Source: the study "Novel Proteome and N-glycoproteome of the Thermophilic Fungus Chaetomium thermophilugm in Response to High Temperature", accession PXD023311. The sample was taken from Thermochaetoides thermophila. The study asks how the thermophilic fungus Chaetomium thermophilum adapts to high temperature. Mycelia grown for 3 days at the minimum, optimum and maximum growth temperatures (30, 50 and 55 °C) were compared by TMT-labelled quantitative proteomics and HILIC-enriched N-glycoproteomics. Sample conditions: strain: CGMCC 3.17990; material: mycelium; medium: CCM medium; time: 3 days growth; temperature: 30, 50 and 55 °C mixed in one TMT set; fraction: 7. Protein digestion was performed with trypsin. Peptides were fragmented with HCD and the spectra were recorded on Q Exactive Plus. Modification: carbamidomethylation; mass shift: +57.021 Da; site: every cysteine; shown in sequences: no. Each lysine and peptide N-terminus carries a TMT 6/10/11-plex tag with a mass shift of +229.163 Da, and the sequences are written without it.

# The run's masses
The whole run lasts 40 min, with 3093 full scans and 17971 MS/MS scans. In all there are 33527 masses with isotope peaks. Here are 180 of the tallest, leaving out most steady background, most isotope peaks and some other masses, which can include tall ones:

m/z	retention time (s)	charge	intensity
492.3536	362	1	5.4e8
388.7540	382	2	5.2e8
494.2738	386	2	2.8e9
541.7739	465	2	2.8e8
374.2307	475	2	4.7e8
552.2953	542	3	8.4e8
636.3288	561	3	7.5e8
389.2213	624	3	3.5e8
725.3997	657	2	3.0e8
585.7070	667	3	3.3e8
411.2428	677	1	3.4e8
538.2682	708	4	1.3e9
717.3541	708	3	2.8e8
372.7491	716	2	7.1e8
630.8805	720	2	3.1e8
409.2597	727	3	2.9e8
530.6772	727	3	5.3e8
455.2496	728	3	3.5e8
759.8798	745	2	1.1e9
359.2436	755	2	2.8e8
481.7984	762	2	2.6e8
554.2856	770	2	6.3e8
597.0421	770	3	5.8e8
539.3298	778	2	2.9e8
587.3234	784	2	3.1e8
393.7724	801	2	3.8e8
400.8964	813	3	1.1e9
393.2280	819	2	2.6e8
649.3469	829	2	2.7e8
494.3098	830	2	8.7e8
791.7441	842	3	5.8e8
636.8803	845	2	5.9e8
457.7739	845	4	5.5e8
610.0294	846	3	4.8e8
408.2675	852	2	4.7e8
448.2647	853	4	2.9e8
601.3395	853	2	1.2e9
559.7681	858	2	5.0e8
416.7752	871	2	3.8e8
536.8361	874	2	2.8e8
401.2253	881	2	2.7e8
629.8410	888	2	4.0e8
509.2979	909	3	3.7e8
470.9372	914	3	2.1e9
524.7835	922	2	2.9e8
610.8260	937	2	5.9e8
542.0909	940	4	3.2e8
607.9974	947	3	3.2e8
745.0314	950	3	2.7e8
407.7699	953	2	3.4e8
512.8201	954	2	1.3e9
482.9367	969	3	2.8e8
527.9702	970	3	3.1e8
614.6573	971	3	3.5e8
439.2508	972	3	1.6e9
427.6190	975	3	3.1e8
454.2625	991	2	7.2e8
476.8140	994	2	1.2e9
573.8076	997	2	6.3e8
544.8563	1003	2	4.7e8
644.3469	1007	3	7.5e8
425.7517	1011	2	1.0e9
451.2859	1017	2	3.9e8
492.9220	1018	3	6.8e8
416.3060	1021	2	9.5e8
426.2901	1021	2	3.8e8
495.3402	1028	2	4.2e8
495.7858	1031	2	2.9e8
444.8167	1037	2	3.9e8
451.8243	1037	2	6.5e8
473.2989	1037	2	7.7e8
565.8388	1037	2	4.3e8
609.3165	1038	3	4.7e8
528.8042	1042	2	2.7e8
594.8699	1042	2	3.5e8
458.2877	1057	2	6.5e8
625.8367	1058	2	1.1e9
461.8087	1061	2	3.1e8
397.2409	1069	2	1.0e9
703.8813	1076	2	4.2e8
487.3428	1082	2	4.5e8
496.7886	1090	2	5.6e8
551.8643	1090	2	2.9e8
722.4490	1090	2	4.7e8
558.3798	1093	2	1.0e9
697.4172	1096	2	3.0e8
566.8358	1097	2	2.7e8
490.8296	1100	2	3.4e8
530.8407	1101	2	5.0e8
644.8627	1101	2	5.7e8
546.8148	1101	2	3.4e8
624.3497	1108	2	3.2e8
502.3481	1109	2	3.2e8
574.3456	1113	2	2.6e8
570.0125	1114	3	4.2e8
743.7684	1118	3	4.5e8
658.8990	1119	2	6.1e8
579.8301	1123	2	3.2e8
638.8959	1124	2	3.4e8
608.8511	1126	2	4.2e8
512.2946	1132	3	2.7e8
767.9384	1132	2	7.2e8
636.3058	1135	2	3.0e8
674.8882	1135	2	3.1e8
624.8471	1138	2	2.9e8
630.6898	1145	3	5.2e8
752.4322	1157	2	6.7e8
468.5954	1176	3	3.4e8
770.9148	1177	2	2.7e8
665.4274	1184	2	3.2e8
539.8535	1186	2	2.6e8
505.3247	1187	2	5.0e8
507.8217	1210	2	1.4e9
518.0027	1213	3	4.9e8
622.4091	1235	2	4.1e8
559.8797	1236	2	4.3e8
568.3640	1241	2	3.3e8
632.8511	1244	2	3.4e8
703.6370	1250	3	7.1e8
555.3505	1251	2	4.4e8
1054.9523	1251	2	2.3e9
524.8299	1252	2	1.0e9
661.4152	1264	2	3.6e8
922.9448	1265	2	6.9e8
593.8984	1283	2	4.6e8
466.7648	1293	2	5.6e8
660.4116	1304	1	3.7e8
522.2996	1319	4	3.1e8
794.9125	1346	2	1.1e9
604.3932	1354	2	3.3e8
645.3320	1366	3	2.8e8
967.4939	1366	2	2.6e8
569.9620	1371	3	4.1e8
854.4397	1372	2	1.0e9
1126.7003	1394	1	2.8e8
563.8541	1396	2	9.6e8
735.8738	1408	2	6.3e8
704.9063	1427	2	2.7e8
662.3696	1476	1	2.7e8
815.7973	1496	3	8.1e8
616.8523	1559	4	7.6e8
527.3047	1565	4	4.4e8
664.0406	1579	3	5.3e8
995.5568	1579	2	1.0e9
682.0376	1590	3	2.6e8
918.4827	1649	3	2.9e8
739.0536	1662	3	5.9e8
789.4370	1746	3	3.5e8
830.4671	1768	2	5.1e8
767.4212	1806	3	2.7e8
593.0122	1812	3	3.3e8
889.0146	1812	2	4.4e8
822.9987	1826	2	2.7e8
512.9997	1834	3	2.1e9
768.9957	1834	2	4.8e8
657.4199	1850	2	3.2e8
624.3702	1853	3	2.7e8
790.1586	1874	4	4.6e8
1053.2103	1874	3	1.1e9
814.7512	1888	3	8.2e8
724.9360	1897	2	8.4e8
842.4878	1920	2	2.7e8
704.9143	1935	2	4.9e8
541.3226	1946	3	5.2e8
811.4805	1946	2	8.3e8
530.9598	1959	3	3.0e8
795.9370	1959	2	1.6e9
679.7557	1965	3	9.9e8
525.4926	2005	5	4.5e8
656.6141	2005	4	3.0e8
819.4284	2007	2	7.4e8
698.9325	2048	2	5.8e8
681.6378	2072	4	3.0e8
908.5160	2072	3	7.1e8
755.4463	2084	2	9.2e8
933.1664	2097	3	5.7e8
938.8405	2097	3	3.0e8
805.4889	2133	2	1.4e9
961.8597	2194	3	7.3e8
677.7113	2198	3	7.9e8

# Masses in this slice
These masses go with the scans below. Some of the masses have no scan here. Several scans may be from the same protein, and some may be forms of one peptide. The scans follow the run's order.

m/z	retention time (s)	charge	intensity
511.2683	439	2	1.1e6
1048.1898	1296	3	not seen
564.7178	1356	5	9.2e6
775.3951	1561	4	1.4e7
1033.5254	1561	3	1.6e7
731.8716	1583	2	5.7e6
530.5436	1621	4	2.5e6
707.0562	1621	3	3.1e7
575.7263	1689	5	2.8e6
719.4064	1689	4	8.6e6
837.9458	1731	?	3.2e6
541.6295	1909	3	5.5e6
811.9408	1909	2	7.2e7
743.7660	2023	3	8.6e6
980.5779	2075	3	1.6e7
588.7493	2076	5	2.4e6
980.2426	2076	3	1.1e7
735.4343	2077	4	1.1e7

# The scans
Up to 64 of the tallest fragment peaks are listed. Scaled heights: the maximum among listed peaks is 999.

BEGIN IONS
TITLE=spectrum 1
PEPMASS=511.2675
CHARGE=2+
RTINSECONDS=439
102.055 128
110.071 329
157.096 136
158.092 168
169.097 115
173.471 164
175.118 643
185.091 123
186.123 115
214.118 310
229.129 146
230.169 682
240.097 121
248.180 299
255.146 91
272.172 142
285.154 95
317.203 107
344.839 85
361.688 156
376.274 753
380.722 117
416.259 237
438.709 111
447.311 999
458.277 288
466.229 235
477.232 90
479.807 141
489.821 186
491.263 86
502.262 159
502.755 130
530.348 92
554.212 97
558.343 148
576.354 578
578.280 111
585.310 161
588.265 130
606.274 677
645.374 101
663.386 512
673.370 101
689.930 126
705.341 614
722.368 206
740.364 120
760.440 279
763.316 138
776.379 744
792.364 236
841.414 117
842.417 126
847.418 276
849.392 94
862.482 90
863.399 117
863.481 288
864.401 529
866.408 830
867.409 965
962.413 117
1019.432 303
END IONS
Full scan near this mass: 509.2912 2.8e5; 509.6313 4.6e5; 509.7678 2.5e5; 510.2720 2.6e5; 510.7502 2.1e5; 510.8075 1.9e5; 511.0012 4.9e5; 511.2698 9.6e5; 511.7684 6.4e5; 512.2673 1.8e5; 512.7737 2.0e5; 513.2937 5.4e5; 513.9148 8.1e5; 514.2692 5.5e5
Explained peaks:
175.118 → y1
416.259 → y4
317.203 → b1
477.232 → b2
606.274 → b3
705.341 → b4
776.379 → b5
847.418 → b6
158.092 → y1-NH3
229.129 → y2-NH3
588.265 → b3-H2O
578.280 → a3
502.262 → precursor-H2O++
502.755 → precursor-NH3++
102.055 → imm(E)
230.169 → tag ion
Candidates, best first: {"SCEVAAR": "99%"}

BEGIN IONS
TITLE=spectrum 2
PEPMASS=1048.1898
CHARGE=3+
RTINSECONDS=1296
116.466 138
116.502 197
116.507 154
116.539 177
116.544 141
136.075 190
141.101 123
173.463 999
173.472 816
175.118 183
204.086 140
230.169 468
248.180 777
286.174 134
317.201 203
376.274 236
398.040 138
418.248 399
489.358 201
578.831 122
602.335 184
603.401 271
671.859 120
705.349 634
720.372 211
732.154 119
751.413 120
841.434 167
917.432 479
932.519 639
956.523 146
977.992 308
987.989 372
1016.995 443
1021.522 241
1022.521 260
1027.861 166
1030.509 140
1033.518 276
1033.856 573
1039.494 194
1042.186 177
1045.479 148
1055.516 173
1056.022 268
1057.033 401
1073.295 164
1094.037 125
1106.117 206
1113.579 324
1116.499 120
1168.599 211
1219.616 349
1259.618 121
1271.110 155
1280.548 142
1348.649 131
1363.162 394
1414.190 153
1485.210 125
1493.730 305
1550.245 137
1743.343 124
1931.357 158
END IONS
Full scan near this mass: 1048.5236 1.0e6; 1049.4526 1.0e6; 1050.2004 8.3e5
Explained peaks:
175.118 → y1
705.349 → y6
917.432 → y8
1030.509 → y9
1259.618 → y12
987.989 → y18++
1094.037 → y20++
1271.110 → y24++
1363.162 → y26++
317.201 → b1
418.248 → b2
602.335 → b4
956.523 → b8
1168.599 → b10
720.372 → b12++
841.434 → b14++
977.992 → b17++
1021.522 → b18++
1057.033 → b19++
1113.579 → b20++
1219.616 → b22++
1042.186 → precursor-H2O+++
230.169 → tag ion
Candidates, best first: {"STPSPGLSPDRDLETTASAIPDVQESSR": "99%"}

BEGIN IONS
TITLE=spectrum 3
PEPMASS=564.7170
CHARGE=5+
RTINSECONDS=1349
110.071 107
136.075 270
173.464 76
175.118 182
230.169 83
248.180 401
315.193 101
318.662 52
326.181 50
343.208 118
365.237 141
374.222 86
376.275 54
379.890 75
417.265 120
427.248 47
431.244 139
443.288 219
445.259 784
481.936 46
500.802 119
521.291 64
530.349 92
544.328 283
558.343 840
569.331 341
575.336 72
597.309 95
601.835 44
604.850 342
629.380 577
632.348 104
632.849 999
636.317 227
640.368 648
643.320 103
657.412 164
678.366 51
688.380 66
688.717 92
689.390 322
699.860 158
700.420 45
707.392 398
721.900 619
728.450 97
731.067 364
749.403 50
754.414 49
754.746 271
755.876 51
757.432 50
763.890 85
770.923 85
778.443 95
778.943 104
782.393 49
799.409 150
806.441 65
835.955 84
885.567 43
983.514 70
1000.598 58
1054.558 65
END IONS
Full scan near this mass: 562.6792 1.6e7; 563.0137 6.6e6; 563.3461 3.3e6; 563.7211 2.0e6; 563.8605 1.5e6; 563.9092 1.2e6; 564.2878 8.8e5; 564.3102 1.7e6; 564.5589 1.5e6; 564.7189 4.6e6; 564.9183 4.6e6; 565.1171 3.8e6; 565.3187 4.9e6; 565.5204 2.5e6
Explained peaks: none
Candidates, best first: unassigned

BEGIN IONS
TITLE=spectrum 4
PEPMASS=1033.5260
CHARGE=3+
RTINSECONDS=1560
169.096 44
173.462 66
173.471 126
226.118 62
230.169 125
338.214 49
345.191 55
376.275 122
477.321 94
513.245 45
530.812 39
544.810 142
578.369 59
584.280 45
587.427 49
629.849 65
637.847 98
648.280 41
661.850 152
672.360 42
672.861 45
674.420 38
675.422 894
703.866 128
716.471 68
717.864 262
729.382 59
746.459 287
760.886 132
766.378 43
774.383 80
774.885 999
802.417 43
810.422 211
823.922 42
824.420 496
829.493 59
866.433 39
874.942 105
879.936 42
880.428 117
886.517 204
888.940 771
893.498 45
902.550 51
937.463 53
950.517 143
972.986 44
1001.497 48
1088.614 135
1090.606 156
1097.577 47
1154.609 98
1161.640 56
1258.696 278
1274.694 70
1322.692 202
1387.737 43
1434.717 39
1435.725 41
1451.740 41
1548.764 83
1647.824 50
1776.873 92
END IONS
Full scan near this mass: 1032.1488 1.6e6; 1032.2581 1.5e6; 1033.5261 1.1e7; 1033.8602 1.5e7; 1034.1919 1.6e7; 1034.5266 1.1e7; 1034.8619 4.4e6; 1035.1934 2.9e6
Explained peaks:
376.275 → y1
477.321 → y2
578.369 → y3
675.422 → y4
338.214 → y4++
746.459 → y5
893.498 → y6
950.517 → y7
1097.577 → y8
1154.609 → y9
1322.692 → y11
661.850 → y11++
1451.740 → y12
587.427 → b1
716.471 → b2
902.550 → b3
1088.614 → b5
544.810 → b5++
1274.694 → b6
637.847 → b6++
1434.717 → b7
717.864 → b7++
1548.764 → b8
774.885 → b8++
1647.824 → b9
824.420 → b9++
1776.873 → b10
888.940 → b10++
937.463 → b11++
972.986 → b12++
1001.497 → b13++
829.493 → y6-CH4SO
886.517 → y7-CH4SO
1090.606 → y9-CH4SO
1161.640 → y10-CH4SO
1258.696 → y11-CH4SO
629.849 → y11-CH4SO++
1387.737 → y12-CH4SO
823.922 → y14-H2O++
766.378 → b8-NH3++
879.936 → b10-H2O++
880.428 → b10-NH3++
169.096 → int(PA)
226.118 → int(PAG)
230.169 → tag ion
1435.725 → b7 isotope
Candidates, best first: {"KEWGEWCNVEPAGFGM[Oxidation]APTTK": "99%"}

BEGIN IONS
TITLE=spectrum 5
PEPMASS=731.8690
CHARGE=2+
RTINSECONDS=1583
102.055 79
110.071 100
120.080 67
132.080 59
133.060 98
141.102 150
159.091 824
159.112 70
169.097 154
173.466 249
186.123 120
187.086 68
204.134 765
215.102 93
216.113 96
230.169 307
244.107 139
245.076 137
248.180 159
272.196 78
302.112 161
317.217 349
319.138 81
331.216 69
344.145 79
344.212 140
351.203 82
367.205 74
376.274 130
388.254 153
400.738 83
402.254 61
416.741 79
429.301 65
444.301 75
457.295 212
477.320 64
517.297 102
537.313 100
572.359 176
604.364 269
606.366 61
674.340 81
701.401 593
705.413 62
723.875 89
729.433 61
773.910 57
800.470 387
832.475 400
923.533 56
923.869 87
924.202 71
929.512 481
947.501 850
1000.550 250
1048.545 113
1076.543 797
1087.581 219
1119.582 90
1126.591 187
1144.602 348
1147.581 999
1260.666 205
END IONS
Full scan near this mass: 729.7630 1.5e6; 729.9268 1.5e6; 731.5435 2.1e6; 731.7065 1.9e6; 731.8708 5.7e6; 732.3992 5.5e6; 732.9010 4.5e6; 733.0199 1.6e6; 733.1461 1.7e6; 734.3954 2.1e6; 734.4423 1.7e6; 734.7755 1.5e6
Explained peaks:
133.060 → y1
319.138 → y2
331.216 → b1
444.301 → b2
572.359 → b3
701.401 → b4
800.470 → b5
929.512 → b6
1000.550 → b7
1087.581 → b8
1144.602 → b9
302.112 → y2-NH3
1126.591 → b9-H2O
102.055 → imm(E)
159.091 → imm(W)
230.169 → tag ion
Candidates, best first: {"TLQEVEASGWN": "99%"}

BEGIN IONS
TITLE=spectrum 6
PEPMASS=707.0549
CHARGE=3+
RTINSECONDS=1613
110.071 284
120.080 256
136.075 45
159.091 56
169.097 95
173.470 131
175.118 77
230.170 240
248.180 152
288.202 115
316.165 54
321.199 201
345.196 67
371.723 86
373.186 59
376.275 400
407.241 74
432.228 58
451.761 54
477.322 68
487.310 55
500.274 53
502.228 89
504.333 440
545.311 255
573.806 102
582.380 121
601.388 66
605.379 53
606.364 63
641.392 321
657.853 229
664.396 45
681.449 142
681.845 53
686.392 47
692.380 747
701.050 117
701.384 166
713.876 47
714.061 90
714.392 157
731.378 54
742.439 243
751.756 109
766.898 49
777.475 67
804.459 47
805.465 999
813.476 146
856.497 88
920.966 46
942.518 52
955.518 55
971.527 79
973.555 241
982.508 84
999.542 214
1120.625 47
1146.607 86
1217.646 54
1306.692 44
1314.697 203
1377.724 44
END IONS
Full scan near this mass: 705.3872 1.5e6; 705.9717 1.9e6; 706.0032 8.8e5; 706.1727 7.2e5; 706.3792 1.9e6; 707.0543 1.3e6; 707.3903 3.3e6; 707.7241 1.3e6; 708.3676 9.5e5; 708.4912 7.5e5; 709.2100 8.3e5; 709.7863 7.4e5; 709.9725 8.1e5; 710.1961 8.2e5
Explained peaks:
376.275 → y1
504.333 → y2
641.392 → y3
321.199 → y3++
742.439 → y4
371.723 → y4++
813.476 → y5
407.241 → y5++
942.518 → y6
999.542 → y7
500.274 → y7++
1146.607 → y8
573.806 → y8++
1217.646 → y9
1314.697 → y10
657.853 → y10++
714.392 → y11++
345.196 → b1
432.228 → b2
545.311 → b3
692.380 → b4
805.465 → b5
973.555 → b7
1120.625 → b8
1306.692 → b10
1377.724 → b11
487.310 → y2-NH3
982.508 → y7-NH3
701.050 → precursor-H2O+++
701.384 → precursor-NH3+++
169.097 → int(PA)
316.165 → int(PAF)
373.186 → int(PAFG)
502.228 → int(PAFGE)
110.071 → imm(H)
120.080 → imm(F)
230.170 → tag ion
Candidates, best first: {"DSIFIPAFGEATHQK": "99%"}

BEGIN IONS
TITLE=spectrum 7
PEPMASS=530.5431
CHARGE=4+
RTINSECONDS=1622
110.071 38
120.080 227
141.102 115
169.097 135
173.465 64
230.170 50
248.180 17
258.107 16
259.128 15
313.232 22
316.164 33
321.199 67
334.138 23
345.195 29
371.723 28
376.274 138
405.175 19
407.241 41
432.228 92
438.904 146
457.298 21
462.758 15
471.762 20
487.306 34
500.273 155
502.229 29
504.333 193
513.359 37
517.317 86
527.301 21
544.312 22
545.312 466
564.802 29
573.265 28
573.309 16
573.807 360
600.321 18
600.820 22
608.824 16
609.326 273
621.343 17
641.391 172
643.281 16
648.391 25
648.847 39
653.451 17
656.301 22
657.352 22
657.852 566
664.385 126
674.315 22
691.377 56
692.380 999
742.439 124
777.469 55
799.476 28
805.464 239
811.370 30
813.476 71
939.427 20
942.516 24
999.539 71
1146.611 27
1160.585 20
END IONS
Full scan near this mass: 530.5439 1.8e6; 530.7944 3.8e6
The same neutral mass as scan 6, in a different charge state and at about the same time. Shared peaks include that scan's y5, y5++, y6, y7, y7++, y8, y8++ and y10++.
Explained peaks:
376.274 → y1
504.333 → y2
641.391 → y3
321.199 → y3++
742.439 → y4
371.723 → y4++
813.476 → y5
407.241 → y5++
942.516 → y6
471.762 → y6++
999.539 → y7
500.273 → y7++
1146.611 → y8
573.807 → y8++
609.326 → y9++
657.852 → y10++
438.904 → y10+++
345.195 → b1
432.228 → b2
545.312 → b3
692.380 → b4
805.464 → b5
487.306 → y2-NH3
462.758 → y6-H2O++
564.802 → y8-H2O++
600.321 → y9-H2O++
648.847 → y10-H2O++
527.301 → b3-H2O
517.317 → a3
664.385 → a4
777.469 → a5
141.102 → int(PA-CO)
169.097 → int(PA)
258.107 → int(GEA)
316.164 → int(PAF)
334.138 → int(FGE)
405.175 → int(AFGE)
502.229 → int(PAFGE)
573.265 → int(PAFGEA)
110.071 → imm(H)
120.080 → imm(F)
230.170 → tag ion
600.820 → y9-H2O++ isotope
Candidates, best first: {"DSIFIPAFGEATHQK": "99%"}

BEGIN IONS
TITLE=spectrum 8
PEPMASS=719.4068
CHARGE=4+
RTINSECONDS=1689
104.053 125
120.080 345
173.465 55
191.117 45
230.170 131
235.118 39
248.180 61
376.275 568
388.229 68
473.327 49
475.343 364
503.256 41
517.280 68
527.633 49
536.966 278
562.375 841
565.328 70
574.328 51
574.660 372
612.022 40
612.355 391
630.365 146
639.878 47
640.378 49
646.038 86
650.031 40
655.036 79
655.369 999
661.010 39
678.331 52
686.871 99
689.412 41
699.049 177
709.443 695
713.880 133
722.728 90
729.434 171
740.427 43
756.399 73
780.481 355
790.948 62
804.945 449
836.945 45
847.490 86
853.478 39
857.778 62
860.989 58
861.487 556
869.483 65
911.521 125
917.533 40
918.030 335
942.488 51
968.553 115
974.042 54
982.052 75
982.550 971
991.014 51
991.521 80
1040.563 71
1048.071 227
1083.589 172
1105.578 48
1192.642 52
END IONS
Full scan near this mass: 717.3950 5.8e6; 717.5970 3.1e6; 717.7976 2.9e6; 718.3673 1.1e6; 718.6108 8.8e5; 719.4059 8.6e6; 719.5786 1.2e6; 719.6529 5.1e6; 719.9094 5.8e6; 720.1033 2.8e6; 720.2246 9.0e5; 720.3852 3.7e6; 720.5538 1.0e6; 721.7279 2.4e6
Explained peaks:
376.275 → y1
475.343 → y2
562.375 → y3
709.443 → y4
780.481 → y5
911.521 → y6
1040.563 → y7
740.427 → b8++
804.945 → b9++
536.966 → b9+++
861.487 → b10++
574.660 → b10+++
918.030 → b11++
612.355 → b11+++
982.550 → b12++
655.369 → b12+++
1048.071 → b13++
699.049 → b13+++
1083.589 → b14++
722.728 → b14+++
974.042 → b12-NH3++
104.053 → imm(M)
120.080 → imm(F)
230.170 → tag ion
Candidates, best first: {"KNHVREEQELLEMAFSVK": "99%"}

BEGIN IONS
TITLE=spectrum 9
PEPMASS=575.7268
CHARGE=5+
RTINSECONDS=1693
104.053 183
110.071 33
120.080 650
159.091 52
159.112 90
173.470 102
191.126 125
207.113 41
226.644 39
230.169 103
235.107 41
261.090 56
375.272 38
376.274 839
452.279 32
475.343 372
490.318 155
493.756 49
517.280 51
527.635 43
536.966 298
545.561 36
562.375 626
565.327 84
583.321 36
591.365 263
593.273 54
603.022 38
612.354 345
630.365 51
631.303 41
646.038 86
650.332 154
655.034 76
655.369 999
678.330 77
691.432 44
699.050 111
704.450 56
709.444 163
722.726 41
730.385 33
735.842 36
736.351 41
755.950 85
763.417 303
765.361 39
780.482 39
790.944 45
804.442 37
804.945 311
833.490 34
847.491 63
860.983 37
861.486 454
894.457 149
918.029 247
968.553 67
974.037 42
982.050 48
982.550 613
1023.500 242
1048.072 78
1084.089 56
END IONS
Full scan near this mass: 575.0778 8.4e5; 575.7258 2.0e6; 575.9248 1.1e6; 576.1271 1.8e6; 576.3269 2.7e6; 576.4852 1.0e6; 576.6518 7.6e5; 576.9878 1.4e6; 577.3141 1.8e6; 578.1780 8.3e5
The same neutral mass as scan 8, in a different charge state and at about the same time. Shared peaks include that scan's b13++, b13+++, b14+++, y1, y2, y3, y4 and y5.
Explained peaks:
376.274 → y1
475.343 → y2
562.375 → y3
709.444 → y4
780.482 → y5
804.945 → b9++
536.966 → b9+++
861.486 → b10++
918.029 → b11++
612.354 → b11+++
982.550 → b12++
655.369 → b12+++
1048.072 → b13++
699.050 → b13+++
722.726 → b14+++
691.432 → y4-H2O
974.037 → b12-NH3++
207.113 → int(FS-CO)
235.107 → int(FS)
261.090 → int(EM)
104.053 → imm(M)
110.071 → imm(H)
120.080 → imm(F)
230.169 → tag ion
Candidates, best first: {"KNHVREEQELLEMAFSVK": "99%"}

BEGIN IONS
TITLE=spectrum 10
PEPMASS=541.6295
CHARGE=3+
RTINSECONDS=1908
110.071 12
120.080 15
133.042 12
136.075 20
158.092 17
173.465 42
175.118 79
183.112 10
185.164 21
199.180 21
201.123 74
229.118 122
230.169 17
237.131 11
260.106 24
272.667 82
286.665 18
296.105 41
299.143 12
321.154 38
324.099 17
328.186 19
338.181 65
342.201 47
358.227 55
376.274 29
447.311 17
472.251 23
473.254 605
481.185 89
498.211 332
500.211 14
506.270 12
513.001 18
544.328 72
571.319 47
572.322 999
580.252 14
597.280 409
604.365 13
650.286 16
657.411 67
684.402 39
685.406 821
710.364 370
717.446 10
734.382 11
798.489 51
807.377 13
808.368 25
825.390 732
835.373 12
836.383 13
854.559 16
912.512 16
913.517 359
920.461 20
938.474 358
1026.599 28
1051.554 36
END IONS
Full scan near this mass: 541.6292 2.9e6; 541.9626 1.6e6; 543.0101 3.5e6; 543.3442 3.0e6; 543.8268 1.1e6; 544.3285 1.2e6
Explained peaks:
175.118 → y1
338.181 → y2
498.211 → y3
597.280 → y4
299.143 → y4++
710.364 → y5
825.390 → y6
938.474 → y7
1051.554 → y8
358.227 → b1
473.254 → b2
572.322 → b3
685.406 → b4
798.489 → b5
913.517 → b6
1026.599 → b7
158.092 → y1-NH3
321.154 → y2-NH3
481.185 → y3-NH3
580.252 → y4-NH3
807.377 → y6-H2O
808.368 → y6-NH3
920.461 → y7-H2O
544.328 → a3
657.411 → a4
201.123 → int(ID-CO)
229.118 → int(ID)
260.106 → int(VC)
296.105 → int(CY-CO)
324.099 → int(CY)
328.186 → int(DVI)
342.201 → int(IID)
133.042 → imm(C(cam))
136.075 → imm(Y)
230.169 → tag ion
Candidates, best first: {"QDVIIDLVCYR": "99%"}

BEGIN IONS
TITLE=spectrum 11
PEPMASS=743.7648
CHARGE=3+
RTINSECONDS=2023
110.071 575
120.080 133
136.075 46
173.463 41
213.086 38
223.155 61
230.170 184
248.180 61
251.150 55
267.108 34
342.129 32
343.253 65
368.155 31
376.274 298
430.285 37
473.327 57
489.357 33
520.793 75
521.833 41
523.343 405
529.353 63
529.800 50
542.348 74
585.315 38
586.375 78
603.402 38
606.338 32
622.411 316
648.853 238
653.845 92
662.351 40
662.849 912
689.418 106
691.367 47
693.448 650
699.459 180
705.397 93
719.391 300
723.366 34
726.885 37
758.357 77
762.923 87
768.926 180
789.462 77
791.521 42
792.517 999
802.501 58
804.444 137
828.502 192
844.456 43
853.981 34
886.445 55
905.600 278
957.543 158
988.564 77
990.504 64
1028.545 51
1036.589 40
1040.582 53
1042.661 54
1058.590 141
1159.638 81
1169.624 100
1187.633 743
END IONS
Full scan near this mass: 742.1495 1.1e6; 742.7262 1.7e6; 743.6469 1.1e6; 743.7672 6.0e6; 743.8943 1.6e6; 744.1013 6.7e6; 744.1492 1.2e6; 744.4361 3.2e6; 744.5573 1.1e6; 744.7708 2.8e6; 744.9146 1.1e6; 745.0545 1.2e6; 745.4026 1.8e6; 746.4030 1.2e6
Explained peaks:
376.274 → y1
523.343 → y2
622.411 → y3
693.448 → y4
792.517 → y5
905.600 → y6
1042.661 → y7
521.833 → y7++
343.253 → b1
430.285 → b2
529.353 → b3
586.375 → b4
699.459 → b5
828.502 → b6
957.543 → b7
1058.590 → b8
1187.633 → b9
662.849 → b10++
719.391 → b11++
768.926 → b12++
804.444 → b13++
853.981 → b14++
1040.582 → b8-H2O
1169.624 → b9-H2O
653.845 → b10-H2O++
1159.638 → a9
223.155 → int(HI-CO)
251.150 → int(HI)
267.108 → int(EH)
368.155 → int(TEH)
110.071 → imm(H)
120.080 → imm(F)
230.170 → tag ion
Candidates, best first: {"ISVGLEETEHIVAVFK": "99%"}

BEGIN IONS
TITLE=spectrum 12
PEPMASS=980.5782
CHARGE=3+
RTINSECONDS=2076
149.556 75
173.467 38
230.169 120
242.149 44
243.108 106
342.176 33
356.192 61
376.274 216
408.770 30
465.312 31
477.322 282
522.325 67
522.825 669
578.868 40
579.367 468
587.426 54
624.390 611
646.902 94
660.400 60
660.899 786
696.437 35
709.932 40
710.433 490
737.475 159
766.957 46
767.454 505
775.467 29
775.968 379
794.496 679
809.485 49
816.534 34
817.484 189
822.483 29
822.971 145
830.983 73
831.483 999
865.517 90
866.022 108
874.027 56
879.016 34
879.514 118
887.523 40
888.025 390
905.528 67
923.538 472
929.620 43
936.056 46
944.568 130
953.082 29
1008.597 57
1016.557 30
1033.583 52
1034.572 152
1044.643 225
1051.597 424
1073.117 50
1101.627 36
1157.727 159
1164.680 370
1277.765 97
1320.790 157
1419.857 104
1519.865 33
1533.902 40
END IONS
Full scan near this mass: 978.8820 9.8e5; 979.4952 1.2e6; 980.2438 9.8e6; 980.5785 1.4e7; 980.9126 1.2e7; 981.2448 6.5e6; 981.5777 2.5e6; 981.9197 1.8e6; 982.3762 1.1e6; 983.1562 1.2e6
Explained peaks:
376.274 → y1
477.322 → y2
624.390 → y3
737.475 → y4
794.496 → y5
923.538 → y6
1051.597 → y7
1164.680 → y8
1277.765 → y9
1519.865 → y11
587.426 → b1
816.534 → b3
408.770 → b3++
929.620 → b4
465.312 → b4++
1044.643 → b5
522.825 → b5++
1157.727 → b6
579.367 → b6++
1320.790 → b7
660.899 → b7++
1419.857 → b8
710.433 → b8++
1533.902 → b9
767.454 → b9++
831.483 → b10++
888.025 → b11++
944.568 → b12++
1008.597 → b13++
1073.117 → b14++
1101.627 → b15++
905.528 → y6-H2O
1033.583 → y7-H2O
1034.572 → y7-NH3
822.483 → b10-H2O++
822.971 → b10-NH3++
879.016 → b11-H2O++
879.514 → b11-NH3++
936.056 → b12-NH3++
242.149 → int(QL)
243.108 → int(NQ)
342.176 → int(VNQ)
356.192 → int(NQL)
230.169 → tag ion
Candidates, best first: {"KTQLDIYVNQLLQEGIFTK isolated at M+1": "99%"}

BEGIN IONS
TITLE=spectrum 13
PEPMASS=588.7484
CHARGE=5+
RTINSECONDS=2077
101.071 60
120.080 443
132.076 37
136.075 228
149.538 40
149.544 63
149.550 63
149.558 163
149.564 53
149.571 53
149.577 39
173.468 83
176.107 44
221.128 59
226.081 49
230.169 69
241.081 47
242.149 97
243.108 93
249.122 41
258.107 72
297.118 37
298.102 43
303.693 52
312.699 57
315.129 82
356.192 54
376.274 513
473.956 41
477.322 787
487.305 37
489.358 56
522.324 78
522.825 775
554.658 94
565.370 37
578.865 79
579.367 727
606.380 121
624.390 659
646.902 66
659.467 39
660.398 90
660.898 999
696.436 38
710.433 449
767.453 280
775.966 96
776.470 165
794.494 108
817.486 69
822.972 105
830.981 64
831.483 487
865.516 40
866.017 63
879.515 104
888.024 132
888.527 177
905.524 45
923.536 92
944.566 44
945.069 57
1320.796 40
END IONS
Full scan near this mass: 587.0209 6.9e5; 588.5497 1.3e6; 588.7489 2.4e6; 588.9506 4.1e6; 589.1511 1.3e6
Explained peaks:
376.274 → y1
477.322 → y2
624.390 → y3
312.699 → y3++
794.494 → y5
923.536 → y6
522.825 → b5++
579.367 → b6++
1320.796 → b7
660.898 → b7++
710.433 → b8++
767.453 → b9++
831.483 → b10++
888.024 → b11++
944.566 → b12++
606.380 → y3-H2O
303.693 → y3-H2O++
905.524 → y6-H2O
822.972 → b10-NH3++
879.515 → b11-NH3++
221.128 → int(FT-CO)
242.149 → int(QL)
243.108 → int(NQ)
249.122 → int(FT)
258.107 → int(QE)
297.118 → int(QEG-H2O)
315.129 → int(QEG)
356.192 → int(NQL)
101.071 → imm(Q)
120.080 → imm(F)
136.075 → imm(Y)
230.169 → tag ion
888.527 → b11++ isotope
945.069 → b12++ isotope
Candidates, best first: {"KTQLDIYVNQLLQEGIFTK isolated at M+1": "98%"}

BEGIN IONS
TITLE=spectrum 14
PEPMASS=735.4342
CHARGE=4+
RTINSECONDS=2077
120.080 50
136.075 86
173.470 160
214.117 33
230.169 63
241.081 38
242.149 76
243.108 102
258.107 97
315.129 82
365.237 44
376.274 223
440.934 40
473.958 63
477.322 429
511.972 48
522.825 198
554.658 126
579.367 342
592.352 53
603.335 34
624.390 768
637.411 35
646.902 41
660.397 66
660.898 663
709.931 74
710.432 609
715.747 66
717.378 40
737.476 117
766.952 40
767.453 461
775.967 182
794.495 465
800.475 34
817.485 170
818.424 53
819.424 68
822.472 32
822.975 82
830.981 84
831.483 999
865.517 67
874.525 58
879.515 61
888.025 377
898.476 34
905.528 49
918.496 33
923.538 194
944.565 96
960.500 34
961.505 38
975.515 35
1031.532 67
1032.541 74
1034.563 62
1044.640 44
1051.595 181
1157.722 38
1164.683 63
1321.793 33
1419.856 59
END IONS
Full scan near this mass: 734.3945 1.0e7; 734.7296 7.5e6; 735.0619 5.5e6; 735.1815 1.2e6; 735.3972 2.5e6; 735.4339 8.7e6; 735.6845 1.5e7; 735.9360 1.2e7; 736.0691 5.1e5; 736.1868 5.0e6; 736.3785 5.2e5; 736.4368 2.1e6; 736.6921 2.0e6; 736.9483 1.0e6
Explained peaks:
376.274 → y1
477.322 → y2
624.390 → y3
737.476 → y4
794.495 → y5
923.538 → y6
1051.595 → y7
1164.683 → y8
1044.640 → b5
522.825 → b5++
1157.722 → b6
579.367 → b6++
660.898 → b7++
1419.856 → b8
710.432 → b8++
767.453 → b9++
831.483 → b10++
888.025 → b11++
944.565 → b12++
905.528 → y6-H2O
1034.563 → y7-NH3
822.472 → b10-H2O++
822.975 → b10-NH3++
879.515 → b11-NH3++
214.117 → int(VN)
242.149 → int(QL)
243.108 → int(NQ)
258.107 → int(QE)
315.129 → int(QEG)
120.080 → imm(F)
136.075 → imm(Y)
230.169 → tag ion
Candidates, best first: {"KTQLDIYVNQLLQEGIFTK": "99%"}

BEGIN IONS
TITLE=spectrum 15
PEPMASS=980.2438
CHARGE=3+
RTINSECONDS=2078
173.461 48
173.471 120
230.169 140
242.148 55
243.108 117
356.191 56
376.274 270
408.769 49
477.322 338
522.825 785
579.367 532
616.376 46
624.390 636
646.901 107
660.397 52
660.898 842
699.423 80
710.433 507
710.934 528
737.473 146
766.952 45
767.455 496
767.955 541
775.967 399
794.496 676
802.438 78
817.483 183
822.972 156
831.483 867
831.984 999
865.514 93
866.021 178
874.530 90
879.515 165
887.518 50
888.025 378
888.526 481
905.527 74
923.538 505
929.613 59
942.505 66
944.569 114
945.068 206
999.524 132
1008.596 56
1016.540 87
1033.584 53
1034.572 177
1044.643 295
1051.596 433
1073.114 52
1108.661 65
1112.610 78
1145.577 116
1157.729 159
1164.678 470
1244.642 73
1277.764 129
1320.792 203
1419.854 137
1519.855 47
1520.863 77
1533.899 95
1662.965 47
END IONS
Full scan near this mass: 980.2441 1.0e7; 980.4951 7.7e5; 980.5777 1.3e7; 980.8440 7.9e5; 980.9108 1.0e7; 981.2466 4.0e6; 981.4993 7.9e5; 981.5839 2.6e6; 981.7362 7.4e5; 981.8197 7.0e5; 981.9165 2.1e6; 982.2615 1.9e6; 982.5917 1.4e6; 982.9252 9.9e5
Same neutral mass as scan 14, in a different charge state and at about the same time. Recurring here: that scan's y1, y2, y3, y4, y5, y6, y7 and y8.
Explained peaks:
376.274 → y1
477.322 → y2
624.390 → y3
737.473 → y4
794.496 → y5
923.538 → y6
1051.596 → y7
1164.678 → y8
1277.764 → y9
1519.855 → y11
408.769 → b3++
929.613 → b4
1044.643 → b5
522.825 → b5++
1157.729 → b6
579.367 → b6++
1320.792 → b7
660.898 → b7++
1419.854 → b8
710.433 → b8++
1533.899 → b9
767.455 → b9++
831.483 → b10++
888.025 → b11++
944.569 → b12++
1008.596 → b13++
1073.114 → b14++
905.527 → y6-H2O
1033.584 → y7-H2O
1034.572 → y7-NH3
822.972 → b10-NH3++
879.515 → b11-NH3++
242.148 → int(QL)
243.108 → int(NQ)
356.191 → int(NQL)
230.169 → tag ion
710.934 → b8++ isotope
767.955 → b9++ isotope
831.984 → b10++ isotope
888.526 → b11++ isotope
945.068 → b12++ isotope
1520.863 → y11 isotope
Candidates, best first: {"KTQLDIYVNQLLQEGIFTK": "99%"}

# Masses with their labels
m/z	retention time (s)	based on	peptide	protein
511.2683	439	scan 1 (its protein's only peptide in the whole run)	SCEVAAR	Ubiquitin-protein ligase-like protein (G0SBU9) (rests on one peptide)
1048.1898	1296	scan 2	STPSPGLSPDRDLETTASAIPDVQESSR	cystathionine gamma-synthase (G0SAY7)
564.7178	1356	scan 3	unassigned	-
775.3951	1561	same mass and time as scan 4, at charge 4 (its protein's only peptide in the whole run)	KEWGEWCNVEPAGFGM[Oxidation]APTTK	Glucanase (G0SAE6) (rests on one peptide)
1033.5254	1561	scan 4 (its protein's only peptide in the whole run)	KEWGEWCNVEPAGFGM[Oxidation]APTTK	Glucanase (G0SAE6) (rests on one peptide)
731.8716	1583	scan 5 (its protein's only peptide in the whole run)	TLQEVEASGWN	Putative aminotransferase class I and II family protein (G0S7D8) (rests on one peptide)
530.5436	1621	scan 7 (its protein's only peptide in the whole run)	DSIFIPAFGEATHQK	DUF833 domain-containing protein (G0S968) (rests on one peptide)
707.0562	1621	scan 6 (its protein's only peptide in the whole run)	DSIFIPAFGEATHQK	DUF833 domain-containing protein (G0S968) (rests on one peptide)
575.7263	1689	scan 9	KNHVREEQELLEMAFSVK	2-oxoglutarate dehydrogenase, mitochondrial (G0RZ09)
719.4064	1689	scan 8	KNHVREEQELLEMAFSVK	2-oxoglutarate dehydrogenase, mitochondrial (G0RZ09)
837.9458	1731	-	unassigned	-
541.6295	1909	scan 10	QDVIIDLVCYR	2-oxoglutarate dehydrogenase, mitochondrial (G0RZ09)
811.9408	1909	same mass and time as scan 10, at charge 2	QDVIIDLVCYR	2-oxoglutarate dehydrogenase, mitochondrial (G0RZ09)
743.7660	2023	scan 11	ISVGLEETEHIVAVFK	cystathionine gamma-synthase (G0SAY7)
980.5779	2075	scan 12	KTQLDIYVNQLLQEGIFTK isolated at M+1	2-oxoglutarate dehydrogenase, mitochondrial (G0RZ09)
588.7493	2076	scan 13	KTQLDIYVNQLLQEGIFTK isolated at M+1	2-oxoglutarate dehydrogenase, mitochondrial (G0RZ09)
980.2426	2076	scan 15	KTQLDIYVNQLLQEGIFTK	2-oxoglutarate dehydrogenase, mitochondrial (G0RZ09)
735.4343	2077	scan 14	KTQLDIYVNQLLQEGIFTK	2-oxoglutarate dehydrogenase, mitochondrial (G0RZ09)

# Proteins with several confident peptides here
- Scans 2 and 11: 2 peptides of cystathionine gamma-synthase (CTHT_0048260, G0SAY7, Chaetomium thermophilum). These scans cover residues 200-227 and 582-597 of its 621 residues.
- Scans 8, 9, 10, 12, 13, 14 and 15: 3 peptides of 2-oxoglutarate dehydrogenase, mitochondrial (CTHT_0001270, G0RZ09, Chaetomium thermophilum). These scans cover residues 513-523, 548-566 and 1018-1035 of its 1042 residues.